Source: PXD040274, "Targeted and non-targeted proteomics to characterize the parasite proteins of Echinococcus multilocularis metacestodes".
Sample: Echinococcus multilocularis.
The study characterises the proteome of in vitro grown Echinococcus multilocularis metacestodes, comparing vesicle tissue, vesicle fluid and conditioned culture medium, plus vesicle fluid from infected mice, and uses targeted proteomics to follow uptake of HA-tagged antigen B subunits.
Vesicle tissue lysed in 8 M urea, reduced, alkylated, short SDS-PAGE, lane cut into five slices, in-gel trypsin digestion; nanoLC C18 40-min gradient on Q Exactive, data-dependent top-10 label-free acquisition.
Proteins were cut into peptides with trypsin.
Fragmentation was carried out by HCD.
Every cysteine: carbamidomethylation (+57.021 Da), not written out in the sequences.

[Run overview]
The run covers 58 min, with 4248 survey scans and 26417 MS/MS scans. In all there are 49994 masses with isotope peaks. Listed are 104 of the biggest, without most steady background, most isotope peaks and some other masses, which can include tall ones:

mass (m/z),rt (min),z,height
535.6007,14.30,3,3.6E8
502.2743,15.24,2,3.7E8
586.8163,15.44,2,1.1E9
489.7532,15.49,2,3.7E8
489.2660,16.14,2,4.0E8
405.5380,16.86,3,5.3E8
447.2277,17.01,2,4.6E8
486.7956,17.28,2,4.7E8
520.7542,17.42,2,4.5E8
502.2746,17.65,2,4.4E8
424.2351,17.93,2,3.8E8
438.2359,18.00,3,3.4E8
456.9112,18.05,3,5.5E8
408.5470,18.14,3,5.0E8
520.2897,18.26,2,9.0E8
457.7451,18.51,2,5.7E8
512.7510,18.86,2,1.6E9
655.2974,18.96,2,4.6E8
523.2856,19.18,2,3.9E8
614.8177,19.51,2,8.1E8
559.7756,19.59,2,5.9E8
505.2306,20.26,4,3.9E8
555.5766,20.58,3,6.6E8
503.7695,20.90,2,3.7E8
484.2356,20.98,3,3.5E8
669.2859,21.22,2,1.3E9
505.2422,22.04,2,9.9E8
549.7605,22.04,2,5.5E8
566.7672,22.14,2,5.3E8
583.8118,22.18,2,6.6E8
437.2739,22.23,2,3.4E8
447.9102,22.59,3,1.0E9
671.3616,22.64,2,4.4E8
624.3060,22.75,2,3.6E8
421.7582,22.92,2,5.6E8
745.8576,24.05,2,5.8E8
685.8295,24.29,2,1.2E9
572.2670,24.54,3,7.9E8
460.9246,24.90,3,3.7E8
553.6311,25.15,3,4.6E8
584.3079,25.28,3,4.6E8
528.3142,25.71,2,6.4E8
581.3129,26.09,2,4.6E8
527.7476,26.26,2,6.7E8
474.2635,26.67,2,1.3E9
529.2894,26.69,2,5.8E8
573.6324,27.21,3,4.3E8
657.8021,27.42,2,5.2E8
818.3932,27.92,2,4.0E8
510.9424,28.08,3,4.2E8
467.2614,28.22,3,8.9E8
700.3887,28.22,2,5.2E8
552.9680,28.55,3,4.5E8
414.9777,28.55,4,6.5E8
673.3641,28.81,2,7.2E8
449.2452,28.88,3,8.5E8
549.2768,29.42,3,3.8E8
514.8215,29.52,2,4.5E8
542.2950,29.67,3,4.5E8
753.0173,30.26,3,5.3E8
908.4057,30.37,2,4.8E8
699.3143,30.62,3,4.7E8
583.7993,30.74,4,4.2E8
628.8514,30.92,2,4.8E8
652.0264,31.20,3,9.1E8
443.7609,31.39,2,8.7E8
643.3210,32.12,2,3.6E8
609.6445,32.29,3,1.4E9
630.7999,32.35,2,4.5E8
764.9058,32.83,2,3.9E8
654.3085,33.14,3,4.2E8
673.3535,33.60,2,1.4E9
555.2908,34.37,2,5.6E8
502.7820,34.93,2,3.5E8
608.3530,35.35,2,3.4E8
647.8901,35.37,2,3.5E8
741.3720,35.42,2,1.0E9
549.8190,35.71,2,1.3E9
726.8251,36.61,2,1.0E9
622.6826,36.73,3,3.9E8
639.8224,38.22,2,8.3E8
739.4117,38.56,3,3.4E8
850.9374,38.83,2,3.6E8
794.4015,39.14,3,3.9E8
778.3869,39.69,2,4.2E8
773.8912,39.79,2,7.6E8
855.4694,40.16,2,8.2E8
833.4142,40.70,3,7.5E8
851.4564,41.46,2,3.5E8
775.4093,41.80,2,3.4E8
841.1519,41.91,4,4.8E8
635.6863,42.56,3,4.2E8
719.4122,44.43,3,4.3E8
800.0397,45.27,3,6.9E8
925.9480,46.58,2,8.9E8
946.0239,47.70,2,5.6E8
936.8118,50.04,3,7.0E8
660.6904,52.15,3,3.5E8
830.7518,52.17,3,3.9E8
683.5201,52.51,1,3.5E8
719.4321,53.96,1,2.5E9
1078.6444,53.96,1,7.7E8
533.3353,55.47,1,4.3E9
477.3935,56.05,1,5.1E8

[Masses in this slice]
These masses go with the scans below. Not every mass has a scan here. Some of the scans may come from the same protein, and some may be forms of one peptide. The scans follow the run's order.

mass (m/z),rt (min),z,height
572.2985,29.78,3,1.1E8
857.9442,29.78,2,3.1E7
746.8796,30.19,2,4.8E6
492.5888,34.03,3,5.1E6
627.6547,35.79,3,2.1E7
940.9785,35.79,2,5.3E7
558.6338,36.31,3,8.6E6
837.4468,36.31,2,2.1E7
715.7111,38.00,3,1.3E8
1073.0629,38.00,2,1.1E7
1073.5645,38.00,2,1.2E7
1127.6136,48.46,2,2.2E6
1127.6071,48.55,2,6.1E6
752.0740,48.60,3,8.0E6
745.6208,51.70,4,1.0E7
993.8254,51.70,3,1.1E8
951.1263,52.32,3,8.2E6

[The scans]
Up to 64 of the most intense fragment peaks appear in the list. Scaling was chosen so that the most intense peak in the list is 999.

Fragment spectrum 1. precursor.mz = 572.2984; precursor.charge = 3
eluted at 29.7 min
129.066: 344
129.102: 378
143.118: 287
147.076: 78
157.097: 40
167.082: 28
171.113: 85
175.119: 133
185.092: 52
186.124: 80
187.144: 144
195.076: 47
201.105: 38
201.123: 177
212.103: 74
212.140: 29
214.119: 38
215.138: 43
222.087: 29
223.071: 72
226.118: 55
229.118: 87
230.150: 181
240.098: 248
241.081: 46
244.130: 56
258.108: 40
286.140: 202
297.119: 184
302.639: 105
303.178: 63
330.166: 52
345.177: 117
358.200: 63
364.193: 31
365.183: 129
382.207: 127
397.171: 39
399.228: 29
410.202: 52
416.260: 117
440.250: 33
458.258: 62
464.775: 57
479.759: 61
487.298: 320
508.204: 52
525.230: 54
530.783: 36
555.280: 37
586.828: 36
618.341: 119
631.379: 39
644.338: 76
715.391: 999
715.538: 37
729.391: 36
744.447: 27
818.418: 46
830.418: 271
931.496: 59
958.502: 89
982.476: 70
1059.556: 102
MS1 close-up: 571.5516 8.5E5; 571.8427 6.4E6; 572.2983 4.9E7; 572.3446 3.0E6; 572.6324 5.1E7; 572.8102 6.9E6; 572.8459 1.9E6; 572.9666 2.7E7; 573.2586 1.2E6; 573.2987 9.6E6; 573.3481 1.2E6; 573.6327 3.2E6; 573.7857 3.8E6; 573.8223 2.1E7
Putative peptide: EQGIDITKDPMALQR
How sure: 99%
Marked peaks: int(GI-CO) 143.118; int(GI) 171.113; y1 175.119; int(IT-CO) 187.144; int(ID-CO) 201.123; int(TK-H2O) 212.140; int(IT) 215.138; int(ID) 229.118; int(TK) 230.150; b2-H2O 240.098; b2-NH3 241.081; int(KD) 244.130; b2 258.108; int(GID) 286.140; b3-H2O 297.119; y2 303.178; int(DIT) 330.166; int(TKD) 345.177; y6^2+ 358.200; b4-H2O 410.202; y3 416.260; int(DITK) 458.258; y8^2+ 479.759; y4 487.298; b5-H2O 525.230; y10^2+ 586.828; y5 618.341; y11^2+ 644.338; y6 715.391; y13^2+ 729.391; y7 830.418; y8 958.502; b9-H2O 982.476; y9 1059.556

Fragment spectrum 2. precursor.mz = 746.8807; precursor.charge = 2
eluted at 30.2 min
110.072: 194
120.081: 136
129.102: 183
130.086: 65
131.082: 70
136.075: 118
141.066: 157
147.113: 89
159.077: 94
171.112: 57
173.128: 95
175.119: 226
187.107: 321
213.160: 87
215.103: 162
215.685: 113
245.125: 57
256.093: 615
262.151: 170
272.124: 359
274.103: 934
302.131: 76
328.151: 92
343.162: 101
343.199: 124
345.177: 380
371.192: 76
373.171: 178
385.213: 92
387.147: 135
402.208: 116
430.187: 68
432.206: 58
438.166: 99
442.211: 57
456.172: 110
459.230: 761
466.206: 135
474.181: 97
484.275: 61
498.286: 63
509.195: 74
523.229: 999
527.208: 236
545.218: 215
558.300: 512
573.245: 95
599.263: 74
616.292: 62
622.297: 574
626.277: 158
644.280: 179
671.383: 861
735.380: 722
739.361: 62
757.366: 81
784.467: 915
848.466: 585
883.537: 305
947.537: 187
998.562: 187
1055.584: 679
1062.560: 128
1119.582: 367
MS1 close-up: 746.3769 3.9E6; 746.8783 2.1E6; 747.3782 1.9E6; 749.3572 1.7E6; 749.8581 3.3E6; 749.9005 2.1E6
Putative peptide: ASDVGDVILVGGM[Oxidation]SR with an M+1 precursor
How sure: 99%
Marked peaks: a2 131.082; b2-H2O 141.066; b2 159.077; y1 175.119; int(DV-CO) 187.107; int(VI) 213.160; int(DV) 215.103; y2-NH3 245.125; b3-H2O 256.093; y2 262.151; int(DVG) 272.124; b3 274.103; a4 345.177; int(VGDV) 371.192; b4 373.171; y4-CH4SO 402.208; y5-CH4SO 459.230; y4 466.206; y5 523.229; b6-H2O 527.208; b6 545.218; y6-CH4SO 558.300; y6 622.297; b7-H2O 626.277; y7-CH4SO 671.383; y7 735.380; b8-H2O 739.361; b8 757.366; y8-CH4SO 784.467; y8 848.466; y9-CH4SO 883.537; y9 947.537; y10-CH4SO 998.562; y11-CH4SO 1055.584; y10 1062.560; y11 1119.582

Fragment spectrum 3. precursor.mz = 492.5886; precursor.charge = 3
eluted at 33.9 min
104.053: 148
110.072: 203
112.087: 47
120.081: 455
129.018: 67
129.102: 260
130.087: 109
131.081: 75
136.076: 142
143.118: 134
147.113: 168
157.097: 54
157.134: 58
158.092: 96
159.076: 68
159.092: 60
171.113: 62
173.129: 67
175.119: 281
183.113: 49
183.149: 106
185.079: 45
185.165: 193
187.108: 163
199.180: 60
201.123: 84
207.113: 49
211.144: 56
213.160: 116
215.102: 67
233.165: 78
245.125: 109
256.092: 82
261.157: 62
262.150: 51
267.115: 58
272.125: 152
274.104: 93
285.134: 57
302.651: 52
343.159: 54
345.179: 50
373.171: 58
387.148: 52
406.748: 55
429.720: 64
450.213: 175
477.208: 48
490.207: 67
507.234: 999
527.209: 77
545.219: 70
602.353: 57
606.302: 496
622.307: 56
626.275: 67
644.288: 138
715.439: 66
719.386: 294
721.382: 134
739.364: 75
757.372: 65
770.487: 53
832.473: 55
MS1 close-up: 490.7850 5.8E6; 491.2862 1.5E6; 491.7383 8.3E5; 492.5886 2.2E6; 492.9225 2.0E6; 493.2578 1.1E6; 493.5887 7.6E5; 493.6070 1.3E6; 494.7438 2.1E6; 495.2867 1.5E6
Putative peptide: ASDVGDVILVGGMSR
How sure: 99%
Marked peaks: immonium M 104.053; immonium R-NH3 112.087; int(VG-CO) 129.102; a2 131.081; int(VG) 157.097; y1-NH3 158.092; b2 159.076; y1 175.119; int(VI-CO) 185.165; int(DV-CO) 187.108; int(VI) 213.160; int(DV) 215.102; y2-NH3 245.125; b3-H2O 256.092; y2 262.150; int(DVG) 272.125; b3 274.104; a4 345.179; b4 373.171; int(DVGD) 387.148; y4 450.213; y5-NH3 490.207; y5 507.234; b6-H2O 527.209; b6 545.219; y6 606.302; b7-H2O 626.275; b7 644.288; y7 719.386; b8-H2O 739.364; b8 757.372; y8 832.473

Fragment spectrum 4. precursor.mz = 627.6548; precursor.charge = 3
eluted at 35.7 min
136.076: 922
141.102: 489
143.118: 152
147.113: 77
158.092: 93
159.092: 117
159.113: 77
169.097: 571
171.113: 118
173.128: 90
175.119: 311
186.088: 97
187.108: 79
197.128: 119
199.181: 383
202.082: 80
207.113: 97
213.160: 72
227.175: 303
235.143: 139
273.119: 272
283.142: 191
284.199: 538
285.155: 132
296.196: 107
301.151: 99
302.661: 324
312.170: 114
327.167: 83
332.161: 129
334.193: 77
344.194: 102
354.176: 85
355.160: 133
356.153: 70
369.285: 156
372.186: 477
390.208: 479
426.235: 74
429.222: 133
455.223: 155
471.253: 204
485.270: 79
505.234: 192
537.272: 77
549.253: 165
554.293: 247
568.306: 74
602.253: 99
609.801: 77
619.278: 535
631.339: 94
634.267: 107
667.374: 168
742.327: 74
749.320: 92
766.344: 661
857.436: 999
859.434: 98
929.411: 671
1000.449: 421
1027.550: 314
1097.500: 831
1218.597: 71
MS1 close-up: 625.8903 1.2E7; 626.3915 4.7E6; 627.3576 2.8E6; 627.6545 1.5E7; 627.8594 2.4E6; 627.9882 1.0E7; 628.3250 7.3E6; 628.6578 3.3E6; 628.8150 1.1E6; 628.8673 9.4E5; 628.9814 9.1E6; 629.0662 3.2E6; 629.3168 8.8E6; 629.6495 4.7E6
Putative peptide: VSNAVITVPAYFNDSQR
How sure: 99%
Marked peaks: immonium Y 136.076; int(AV-CO) 143.118; y1-NH3 158.092; a2 159.113; b2-H2O 169.097; int(AV) 171.113; y1 175.119; int(NA) 186.088; b2 187.108; int(VP) 197.128; int(SN) 202.082; int(VI) 213.160; int(SNA) 273.119; b3-H2O 283.142; int(AVI) 284.199; int(NAV) 285.155; b3 301.151; int(PAY) 332.161; a4 344.194; b4-H2O 354.176; b4-NH3 355.160; b4 372.186; y3 390.208; b5 471.253; y4 505.234; y9^2+ 549.253; y5-NH3 602.253; y5 619.278; b7-H2O 667.374; y6-NH3 749.320; y6 766.344; y7 929.411; y8 1000.449; y9 1097.500

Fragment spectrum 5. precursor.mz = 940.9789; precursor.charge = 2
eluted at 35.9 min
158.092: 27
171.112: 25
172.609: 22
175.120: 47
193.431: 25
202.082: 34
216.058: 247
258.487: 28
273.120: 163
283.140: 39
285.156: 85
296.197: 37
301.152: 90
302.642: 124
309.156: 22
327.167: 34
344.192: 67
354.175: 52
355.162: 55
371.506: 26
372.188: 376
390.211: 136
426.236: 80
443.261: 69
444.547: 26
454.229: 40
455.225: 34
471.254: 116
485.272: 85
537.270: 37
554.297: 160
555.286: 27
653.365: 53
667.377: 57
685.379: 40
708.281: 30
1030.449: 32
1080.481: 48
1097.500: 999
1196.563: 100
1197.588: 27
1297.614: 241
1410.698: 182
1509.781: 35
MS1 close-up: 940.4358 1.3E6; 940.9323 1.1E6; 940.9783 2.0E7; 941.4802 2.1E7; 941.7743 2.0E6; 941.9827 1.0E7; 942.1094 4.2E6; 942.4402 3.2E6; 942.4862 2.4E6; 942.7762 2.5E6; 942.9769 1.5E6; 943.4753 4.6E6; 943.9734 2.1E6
The same neutral mass as scan 4, in a different charge state and at about the same time. The peaks in common include scan 4's b3, b4, b5, y1, y3 and y9.
Putative peptide: VSNAVITVPAYFNDSQR
How sure: 99%
Marked peaks: y1-NH3 158.092; int(AV) 171.112; y1 175.120; int(SN) 202.082; int(SNA) 273.120; b3-H2O 283.140; int(NAV) 285.156; b3 301.152; a4 344.192; b4-H2O 354.175; b4-NH3 355.162; b4 372.188; y3 390.211; a5 443.261; b5-NH3 454.229; b5 471.254; b7-H2O 667.377; b7 685.379; y9-NH3 1080.481; y9 1097.500; y10 1196.563; y11 1297.614; y12 1410.698; y13 1509.781

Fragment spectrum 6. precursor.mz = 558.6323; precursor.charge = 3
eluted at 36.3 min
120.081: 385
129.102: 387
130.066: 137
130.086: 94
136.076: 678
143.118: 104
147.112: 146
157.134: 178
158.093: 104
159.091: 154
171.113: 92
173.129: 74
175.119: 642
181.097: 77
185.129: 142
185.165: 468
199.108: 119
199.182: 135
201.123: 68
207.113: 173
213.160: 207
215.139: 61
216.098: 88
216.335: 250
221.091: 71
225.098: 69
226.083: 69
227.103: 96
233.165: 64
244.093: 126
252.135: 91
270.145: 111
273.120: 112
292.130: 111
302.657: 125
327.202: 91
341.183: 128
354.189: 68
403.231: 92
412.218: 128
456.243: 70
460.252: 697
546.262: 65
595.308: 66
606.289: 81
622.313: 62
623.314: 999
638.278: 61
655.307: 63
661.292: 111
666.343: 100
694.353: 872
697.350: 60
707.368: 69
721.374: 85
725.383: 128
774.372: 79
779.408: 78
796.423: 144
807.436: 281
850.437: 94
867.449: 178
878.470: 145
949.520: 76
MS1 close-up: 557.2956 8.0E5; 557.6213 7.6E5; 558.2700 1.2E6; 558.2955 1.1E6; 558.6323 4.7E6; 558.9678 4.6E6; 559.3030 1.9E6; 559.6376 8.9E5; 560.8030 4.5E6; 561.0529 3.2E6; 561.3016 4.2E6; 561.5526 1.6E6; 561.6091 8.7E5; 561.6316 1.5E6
Putative peptide: VINEPTAAALAYGLDR
How sure: 99%
Marked peaks: immonium Y 136.076; int(GL-CO) 143.118; int(AL-CO) 157.134; y1-NH3 158.093; int(GL) 171.113; y1 175.119; int(PT-H2O) 181.097; int(AL) 185.129; a2 185.165; int(PT) 199.108; b2 213.160; int(NE-CO) 216.098; int(YG) 221.091; int(NE-H2O) 226.083; int(EP) 227.103; int(NE) 244.093; int(PTA-H2O) 252.135; int(PTA) 270.145; y2-NH3 273.120; int(AYG) 292.130; b3 327.202; int(PTAA) 341.183; y3 403.231; int(PTAAA) 412.218; b4 456.243; y4 460.252; y5-NH3 606.289; y5 623.314; y6 694.353; b7-H2O 707.368; b7 725.383; b8 796.423; y7 807.436; b9-NH3 850.437; b9 867.449; y8 878.470; y9 949.520

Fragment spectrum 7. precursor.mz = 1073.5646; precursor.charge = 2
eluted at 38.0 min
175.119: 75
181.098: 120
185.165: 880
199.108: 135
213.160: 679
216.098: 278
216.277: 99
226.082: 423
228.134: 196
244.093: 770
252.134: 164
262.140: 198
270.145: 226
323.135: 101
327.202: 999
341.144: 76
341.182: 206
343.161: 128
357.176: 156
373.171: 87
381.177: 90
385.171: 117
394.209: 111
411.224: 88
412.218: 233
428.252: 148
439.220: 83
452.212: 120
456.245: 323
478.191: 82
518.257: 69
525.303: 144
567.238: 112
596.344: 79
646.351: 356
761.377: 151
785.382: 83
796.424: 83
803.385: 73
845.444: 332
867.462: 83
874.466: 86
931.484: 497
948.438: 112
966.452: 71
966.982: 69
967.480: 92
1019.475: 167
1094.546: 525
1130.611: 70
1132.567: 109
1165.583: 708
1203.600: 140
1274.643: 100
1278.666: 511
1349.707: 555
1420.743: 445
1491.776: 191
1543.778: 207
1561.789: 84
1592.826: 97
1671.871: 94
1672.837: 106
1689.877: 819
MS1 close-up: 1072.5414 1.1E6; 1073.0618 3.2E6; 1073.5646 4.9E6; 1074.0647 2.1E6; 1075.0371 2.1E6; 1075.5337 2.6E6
Putative peptide: VINEPTAAALAYGLDRVEDK with an M+1 precursor
How sure: 99%
Marked peaks: int(PT-H2O) 181.098; a2 185.165; int(PT) 199.108; b2 213.160; int(NE-CO) 216.098; int(NE-H2O) 226.082; int(IN) 228.134; int(NE) 244.093; int(PTA-H2O) 252.134; y2 262.140; int(PTA) 270.145; int(NEP-H2O) 323.135; b3 327.202; int(NEP) 341.144; int(PTAA) 341.182; int(INE) 357.176; y3-H2O 373.171; int(PTAAA) 412.218; a4 428.252; b4-NH3 439.220; b4 456.245; int(PTAAAL) 525.303; y5 646.351; y6 761.377; b8 796.424; y16^2+ 845.444; b9 867.462; y7 874.466; y8 931.484; y18^2+ 966.982; y18^2+ isotope 967.480; y9 1094.546; y10 1165.583; y11 1278.666; y12 1349.707; y13 1420.743; y14 1491.776; y15 1592.826; y16-H2O 1671.871; y16 1689.877

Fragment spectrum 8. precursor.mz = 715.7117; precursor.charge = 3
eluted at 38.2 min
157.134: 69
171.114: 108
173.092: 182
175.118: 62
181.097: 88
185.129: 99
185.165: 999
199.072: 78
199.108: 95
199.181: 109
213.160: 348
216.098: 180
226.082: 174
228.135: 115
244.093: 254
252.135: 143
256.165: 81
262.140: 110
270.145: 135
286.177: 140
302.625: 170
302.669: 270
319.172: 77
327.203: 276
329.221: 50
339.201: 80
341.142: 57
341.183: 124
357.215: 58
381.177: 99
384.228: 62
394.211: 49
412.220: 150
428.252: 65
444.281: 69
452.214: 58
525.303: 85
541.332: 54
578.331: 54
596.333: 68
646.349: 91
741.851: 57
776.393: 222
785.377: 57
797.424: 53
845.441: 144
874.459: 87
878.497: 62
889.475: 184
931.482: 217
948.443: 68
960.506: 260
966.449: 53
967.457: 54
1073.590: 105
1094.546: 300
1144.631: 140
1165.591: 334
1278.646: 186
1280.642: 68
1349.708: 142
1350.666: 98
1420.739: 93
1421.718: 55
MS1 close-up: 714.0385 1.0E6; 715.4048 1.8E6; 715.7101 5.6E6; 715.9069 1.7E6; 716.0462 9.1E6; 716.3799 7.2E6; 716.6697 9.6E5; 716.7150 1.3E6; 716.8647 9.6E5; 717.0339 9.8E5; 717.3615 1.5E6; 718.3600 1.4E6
Compared with scan 6, this peptide measures about 471.24 Da heavier. The peaks in common include scan 6's b2 and b3. Shifted by that mass: that scan's y1 to 646.349 (y5 here), y3 to 874.459 (y7 here), y4 to 931.482 (y8 here), y5 to 1094.546 (y9 here), y6 to 1165.591 (y10 here).
Putative peptide: VINEPTAAALAYGLDRVEDK
How sure: 99%
Marked peaks: a2 185.165; b2 213.160; int(PTA-H2O) 252.135; int(AAL) 256.165; y2 262.140; int(PTA) 270.145; b3 327.203; int(NEP) 341.142; int(PTAA) 341.183; int(PTAAA) 412.220; int(PTAAAL) 525.303; y5 646.349; y16^2+ 845.441; y7 874.459; y8 931.482; y9 1094.546; y10 1165.591; y11 1278.646; y12 1349.708; y13 1420.739

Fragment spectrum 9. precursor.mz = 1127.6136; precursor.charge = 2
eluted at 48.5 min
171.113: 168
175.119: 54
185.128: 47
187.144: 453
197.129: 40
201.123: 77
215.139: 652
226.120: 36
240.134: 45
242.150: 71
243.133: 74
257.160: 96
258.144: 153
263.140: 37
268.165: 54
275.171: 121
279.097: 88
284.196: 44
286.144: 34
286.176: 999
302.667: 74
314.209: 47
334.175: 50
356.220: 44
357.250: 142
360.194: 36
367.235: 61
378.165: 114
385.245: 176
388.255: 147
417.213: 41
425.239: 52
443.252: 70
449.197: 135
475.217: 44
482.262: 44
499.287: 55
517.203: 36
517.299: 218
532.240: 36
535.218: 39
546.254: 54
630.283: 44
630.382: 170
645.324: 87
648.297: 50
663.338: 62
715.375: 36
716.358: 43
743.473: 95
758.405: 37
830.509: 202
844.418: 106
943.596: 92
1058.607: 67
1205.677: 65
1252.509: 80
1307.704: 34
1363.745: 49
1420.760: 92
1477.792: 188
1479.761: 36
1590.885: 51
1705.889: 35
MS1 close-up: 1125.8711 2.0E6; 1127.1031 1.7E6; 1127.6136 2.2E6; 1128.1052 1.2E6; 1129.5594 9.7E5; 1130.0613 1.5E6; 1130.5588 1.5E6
Putative peptide: TIAVYDLGGGTFDISLLEIQK with an M+1 precursor
How sure: 90%
Marked peaks: int(AV) 171.113; int(IA) 185.128; a2 187.144; b2-H2O 197.129; int(IS) 201.123; b2 215.139; int(IQ) 242.150; int(LE) 243.133; y2-H2O 257.160; y2-NH3 258.144; int(VY) 263.140; b3-H2O 268.165; y2 275.171; int(YD) 279.097; int(IAV) 284.196; b3 286.176; int(ISL) 314.209; int(AVY) 334.175; int(LLE) 356.220; a4 357.250; b4-H2O 367.235; int(VYD) 378.165; b4 385.245; y3 388.255; int(SLLE) 443.252; y4-H2O 499.287; y4 517.299; y5 630.382; b6-H2O 645.324; b6 663.338; y6 743.473; b7-H2O 758.405; y9 1058.607; y10 1205.677; y12 1363.745; y13 1420.760; y14 1477.792; y15 1590.885; y16 1705.889

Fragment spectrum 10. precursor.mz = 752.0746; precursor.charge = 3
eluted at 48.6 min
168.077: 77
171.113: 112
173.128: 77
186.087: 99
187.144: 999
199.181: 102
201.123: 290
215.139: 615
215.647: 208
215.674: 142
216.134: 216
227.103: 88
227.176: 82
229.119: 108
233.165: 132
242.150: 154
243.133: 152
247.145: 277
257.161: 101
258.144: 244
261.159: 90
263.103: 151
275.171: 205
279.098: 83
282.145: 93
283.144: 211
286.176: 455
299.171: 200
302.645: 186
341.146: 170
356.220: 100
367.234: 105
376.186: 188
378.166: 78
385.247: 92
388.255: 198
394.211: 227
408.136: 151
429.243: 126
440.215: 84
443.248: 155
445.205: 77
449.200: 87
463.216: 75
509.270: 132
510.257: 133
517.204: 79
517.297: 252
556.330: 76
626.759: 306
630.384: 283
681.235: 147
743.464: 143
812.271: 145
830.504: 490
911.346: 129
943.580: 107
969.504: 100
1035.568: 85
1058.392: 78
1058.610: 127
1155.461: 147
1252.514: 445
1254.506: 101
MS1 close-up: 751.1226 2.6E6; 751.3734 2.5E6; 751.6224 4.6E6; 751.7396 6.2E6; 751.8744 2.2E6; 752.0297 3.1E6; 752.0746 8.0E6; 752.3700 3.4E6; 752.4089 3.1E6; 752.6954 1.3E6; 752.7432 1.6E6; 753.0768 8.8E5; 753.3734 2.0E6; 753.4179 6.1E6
Putative peptide: TIAVYDLGGGTFDISLLEIQK with an M+1 precursor
How sure: 99%
Marked peaks: a2 187.144; b2 215.139; y2-H2O 257.161; y2-NH3 258.144; y2 275.171; b3 286.176; int(LLE) 356.220; b4-H2O 367.234; int(FDI) 376.186; int(VYD) 378.166; b4 385.247; y3 388.255; int(SLLE) 443.248; int(AVYD) 449.200; int(FDIS) 463.216; y4 517.297; y5 630.384; y6 743.464; y7 830.504; y8 943.580; y9 1058.610

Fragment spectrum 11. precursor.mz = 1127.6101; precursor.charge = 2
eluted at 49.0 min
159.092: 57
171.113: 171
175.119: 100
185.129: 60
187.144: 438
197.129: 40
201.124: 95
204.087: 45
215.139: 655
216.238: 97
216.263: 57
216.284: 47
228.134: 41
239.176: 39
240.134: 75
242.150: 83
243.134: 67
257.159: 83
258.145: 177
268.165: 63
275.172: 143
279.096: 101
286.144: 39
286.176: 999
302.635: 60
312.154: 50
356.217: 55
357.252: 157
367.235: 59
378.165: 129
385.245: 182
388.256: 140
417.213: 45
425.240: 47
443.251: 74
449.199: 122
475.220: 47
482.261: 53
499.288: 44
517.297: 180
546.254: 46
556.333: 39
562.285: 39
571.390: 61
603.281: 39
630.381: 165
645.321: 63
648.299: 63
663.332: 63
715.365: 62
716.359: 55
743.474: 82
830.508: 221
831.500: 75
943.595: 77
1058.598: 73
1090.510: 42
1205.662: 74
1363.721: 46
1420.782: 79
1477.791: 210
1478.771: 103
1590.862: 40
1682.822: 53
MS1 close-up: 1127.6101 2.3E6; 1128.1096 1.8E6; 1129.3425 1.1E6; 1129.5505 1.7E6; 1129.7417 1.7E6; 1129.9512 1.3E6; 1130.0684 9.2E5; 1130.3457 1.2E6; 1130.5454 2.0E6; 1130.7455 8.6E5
Putative peptide: TIAVYDLGGGTFDISLLEIQK with an M+1 precursor
How sure: 99%
Marked peaks: int(AV) 171.113; int(IA) 185.129; a2 187.144; b2-H2O 197.129; int(IS) 201.124; b2 215.139; int(LGG) 228.134; int(IQ) 242.150; int(LE) 243.134; y2-H2O 257.159; y2-NH3 258.145; b3-H2O 268.165; y2 275.172; int(YD) 279.096; b3 286.176; int(LLE) 356.217; a4 357.252; b4-H2O 367.235; int(VYD) 378.165; b4 385.245; y3 388.256; int(SLLE) 443.251; y4-H2O 499.288; y4 517.297; y5 630.381; b6-H2O 645.321; b6 663.332; y6 743.474; y7 830.508; y8 943.595; y9 1058.598; y10 1205.662; y12 1363.721; y13 1420.782; y14 1477.791; y15 1590.862

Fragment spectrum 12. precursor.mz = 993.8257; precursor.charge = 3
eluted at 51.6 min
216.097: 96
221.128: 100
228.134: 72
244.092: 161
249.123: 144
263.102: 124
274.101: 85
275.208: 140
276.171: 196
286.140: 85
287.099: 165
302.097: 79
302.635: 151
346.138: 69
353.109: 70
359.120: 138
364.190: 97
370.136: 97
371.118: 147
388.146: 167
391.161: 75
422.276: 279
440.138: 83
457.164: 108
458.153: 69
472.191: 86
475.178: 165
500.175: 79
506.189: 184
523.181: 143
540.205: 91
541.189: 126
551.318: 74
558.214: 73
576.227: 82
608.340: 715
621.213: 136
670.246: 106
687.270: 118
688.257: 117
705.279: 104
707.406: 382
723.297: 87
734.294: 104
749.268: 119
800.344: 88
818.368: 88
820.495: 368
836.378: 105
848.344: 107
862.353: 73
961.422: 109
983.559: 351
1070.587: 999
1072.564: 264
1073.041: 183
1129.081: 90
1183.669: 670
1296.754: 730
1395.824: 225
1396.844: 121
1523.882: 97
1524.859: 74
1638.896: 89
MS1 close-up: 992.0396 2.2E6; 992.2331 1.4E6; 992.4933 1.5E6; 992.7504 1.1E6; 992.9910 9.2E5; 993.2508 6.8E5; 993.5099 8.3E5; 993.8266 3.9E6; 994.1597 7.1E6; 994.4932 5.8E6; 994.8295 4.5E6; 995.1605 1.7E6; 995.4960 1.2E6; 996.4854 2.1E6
Putative peptide: STNGDTFLGGEDFDQVLLSYLVGEFKK
How sure: 99%
Marked peaks: int(TN) 216.097; int(TF-CO) 221.128; int(QV) 228.134; int(DQ) 244.092; int(TF) 249.123; int(DF) 263.102; int(GDT) 274.101; y2 275.208; int(FK) 276.171; int(VGE) 286.140; int(NGD) 287.099; int(GED) 302.097; int(GGED) 359.120; int(TNGD) 388.146; int(FDQ) 391.161; y3 422.276; b5-H2O 457.164; b5-NH3 458.153; b5 475.178; int(DFDQ) 506.189; y4 551.318; b6-H2O 558.214; b6 576.227; y5 608.340; b7-H2O 705.279; y6 707.406; b7 723.297; b8-H2O 818.368; y7 820.495; b8 836.378; y8 983.559; y9 1070.587; y20^2+ 1129.081; y10 1183.669; y11 1296.754; y12 1395.824; y13 1523.882; y14 1638.896

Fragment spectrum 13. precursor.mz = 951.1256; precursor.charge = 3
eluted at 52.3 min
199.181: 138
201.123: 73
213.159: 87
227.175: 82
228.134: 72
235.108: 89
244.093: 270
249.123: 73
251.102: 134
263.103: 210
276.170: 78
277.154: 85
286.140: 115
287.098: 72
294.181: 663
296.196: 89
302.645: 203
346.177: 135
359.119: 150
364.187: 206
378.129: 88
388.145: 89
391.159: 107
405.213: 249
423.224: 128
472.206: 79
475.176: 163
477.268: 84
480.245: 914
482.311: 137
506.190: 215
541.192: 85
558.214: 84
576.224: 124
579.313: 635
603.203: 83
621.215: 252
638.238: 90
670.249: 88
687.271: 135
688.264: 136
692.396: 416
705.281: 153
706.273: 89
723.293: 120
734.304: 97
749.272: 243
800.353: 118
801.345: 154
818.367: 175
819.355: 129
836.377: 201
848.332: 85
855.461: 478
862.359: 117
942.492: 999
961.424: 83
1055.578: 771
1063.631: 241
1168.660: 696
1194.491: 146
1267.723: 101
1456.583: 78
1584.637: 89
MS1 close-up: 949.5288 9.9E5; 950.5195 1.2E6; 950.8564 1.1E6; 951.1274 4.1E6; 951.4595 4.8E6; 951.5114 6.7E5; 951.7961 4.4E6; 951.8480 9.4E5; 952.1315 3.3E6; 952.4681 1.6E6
Against scan 12, this peptide measures about 128.10 Da lighter. The peaks in common include that scan's b5, b6, b7 and b8. Shifted by that mass: that scan's y3 to 294.181 (y2 here), y4 to 423.224 (y3 here), y5 to 480.245 (y4 here), y6 to 579.313 (y5 here), y7 to 692.396 (y6 here).
Putative peptide: STNGDTFLGGEDFDQVLLSYLVGEFK
How sure: 99%
Marked peaks: int(LL-CO) 199.181; int(LS) 201.123; int(VL) 213.159; int(LL) 227.175; int(QV) 228.134; int(DF-CO) 235.108; int(DQ) 244.093; int(TF) 249.123; int(SY) 251.102; int(DF) 263.103; y2-H2O 276.170; y2-NH3 277.154; int(VGE) 286.140; int(NGD) 287.098; y2 294.181; int(LSY-H2O) 346.177; int(GGED) 359.119; int(LSY) 364.187; int(DFD) 378.129; int(TNGD) 388.145; int(FDQ) 391.159; y3-H2O 405.213; y3 423.224; b5 475.176; int(LLSY) 477.268; y4 480.245; int(DFDQ) 506.190; b6-H2O 558.214; b6 576.224; y5 579.313; y6 692.396; b7-H2O 705.281; b7-NH3 706.273; b7 723.293; b8-H2O 818.367; b8-NH3 819.355; b8 836.377; y7 855.461; y8 942.492; y9 1055.578; y10 1168.660; b12 1194.491; y11 1267.723; b14 1456.583; b15 1584.637

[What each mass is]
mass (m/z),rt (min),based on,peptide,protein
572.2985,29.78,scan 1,EQGIDITKDPMALQR,Heat shock protein 70 (A0A068YL31)
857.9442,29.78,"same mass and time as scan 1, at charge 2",EQGIDITKDPMALQR,Heat shock protein 70 (A0A068YL31)
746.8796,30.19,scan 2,ASDVGDVILVGGM[Oxidation]SR with an M+1 precursor,Heat shock protein 70 (A0A068YL31)
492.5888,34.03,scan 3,ASDVGDVILVGGMSR,Heat shock protein 70 (A0A068YL31)
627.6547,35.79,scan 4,VSNAVITVPAYFNDSQR,Heat shock protein 70 (A0A068YL31)
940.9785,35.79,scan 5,VSNAVITVPAYFNDSQR,Heat shock protein 70 (A0A068YL31)
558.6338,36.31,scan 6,VINEPTAAALAYGLDR,Heat shock protein 70 (A0A068YL31)
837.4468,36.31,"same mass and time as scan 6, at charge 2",VINEPTAAALAYGLDR,Heat shock protein 70 (A0A068YL31)
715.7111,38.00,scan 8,VINEPTAAALAYGLDRVEDK,Heat shock protein 70 (A0A068YL31)
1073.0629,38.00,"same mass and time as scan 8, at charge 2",VINEPTAAALAYGLDRVEDK,Heat shock protein 70 (A0A068YL31)
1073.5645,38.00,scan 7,VINEPTAAALAYGLDRVEDK with an M+1 precursor,Heat shock protein 70 (A0A068YL31)
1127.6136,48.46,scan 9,TIAVYDLGGGTFDISLLEIQK with an M+1 precursor,Heat shock protein 70 (A0A068YL31)
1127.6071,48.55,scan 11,TIAVYDLGGGTFDISLLEIQK with an M+1 precursor,Heat shock protein 70 (A0A068YL31)
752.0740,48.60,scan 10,TIAVYDLGGGTFDISLLEIQK with an M+1 precursor,Heat shock protein 70 (A0A068YL31)
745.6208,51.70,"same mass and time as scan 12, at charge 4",STNGDTFLGGEDFDQVLLSYLVGEFKK,Heat shock protein 70 (A0A068YL31)
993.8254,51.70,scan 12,STNGDTFLGGEDFDQVLLSYLVGEFKK,Heat shock protein 70 (A0A068YL31)
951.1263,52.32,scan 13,STNGDTFLGGEDFDQVLLSYLVGEFK,Heat shock protein 70 (A0A068YL31)

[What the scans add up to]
- Scans 1, 2, 3, 4, 5, 6, 7, 8, 9, 10, 11, 12 and 13: 8 peptides of Heat shock protein 70 (EmuJ_001065400, A0A068YL31). These scans cover residues 163-179, 196-236, 243-284 and 354-368 of its 458 residues.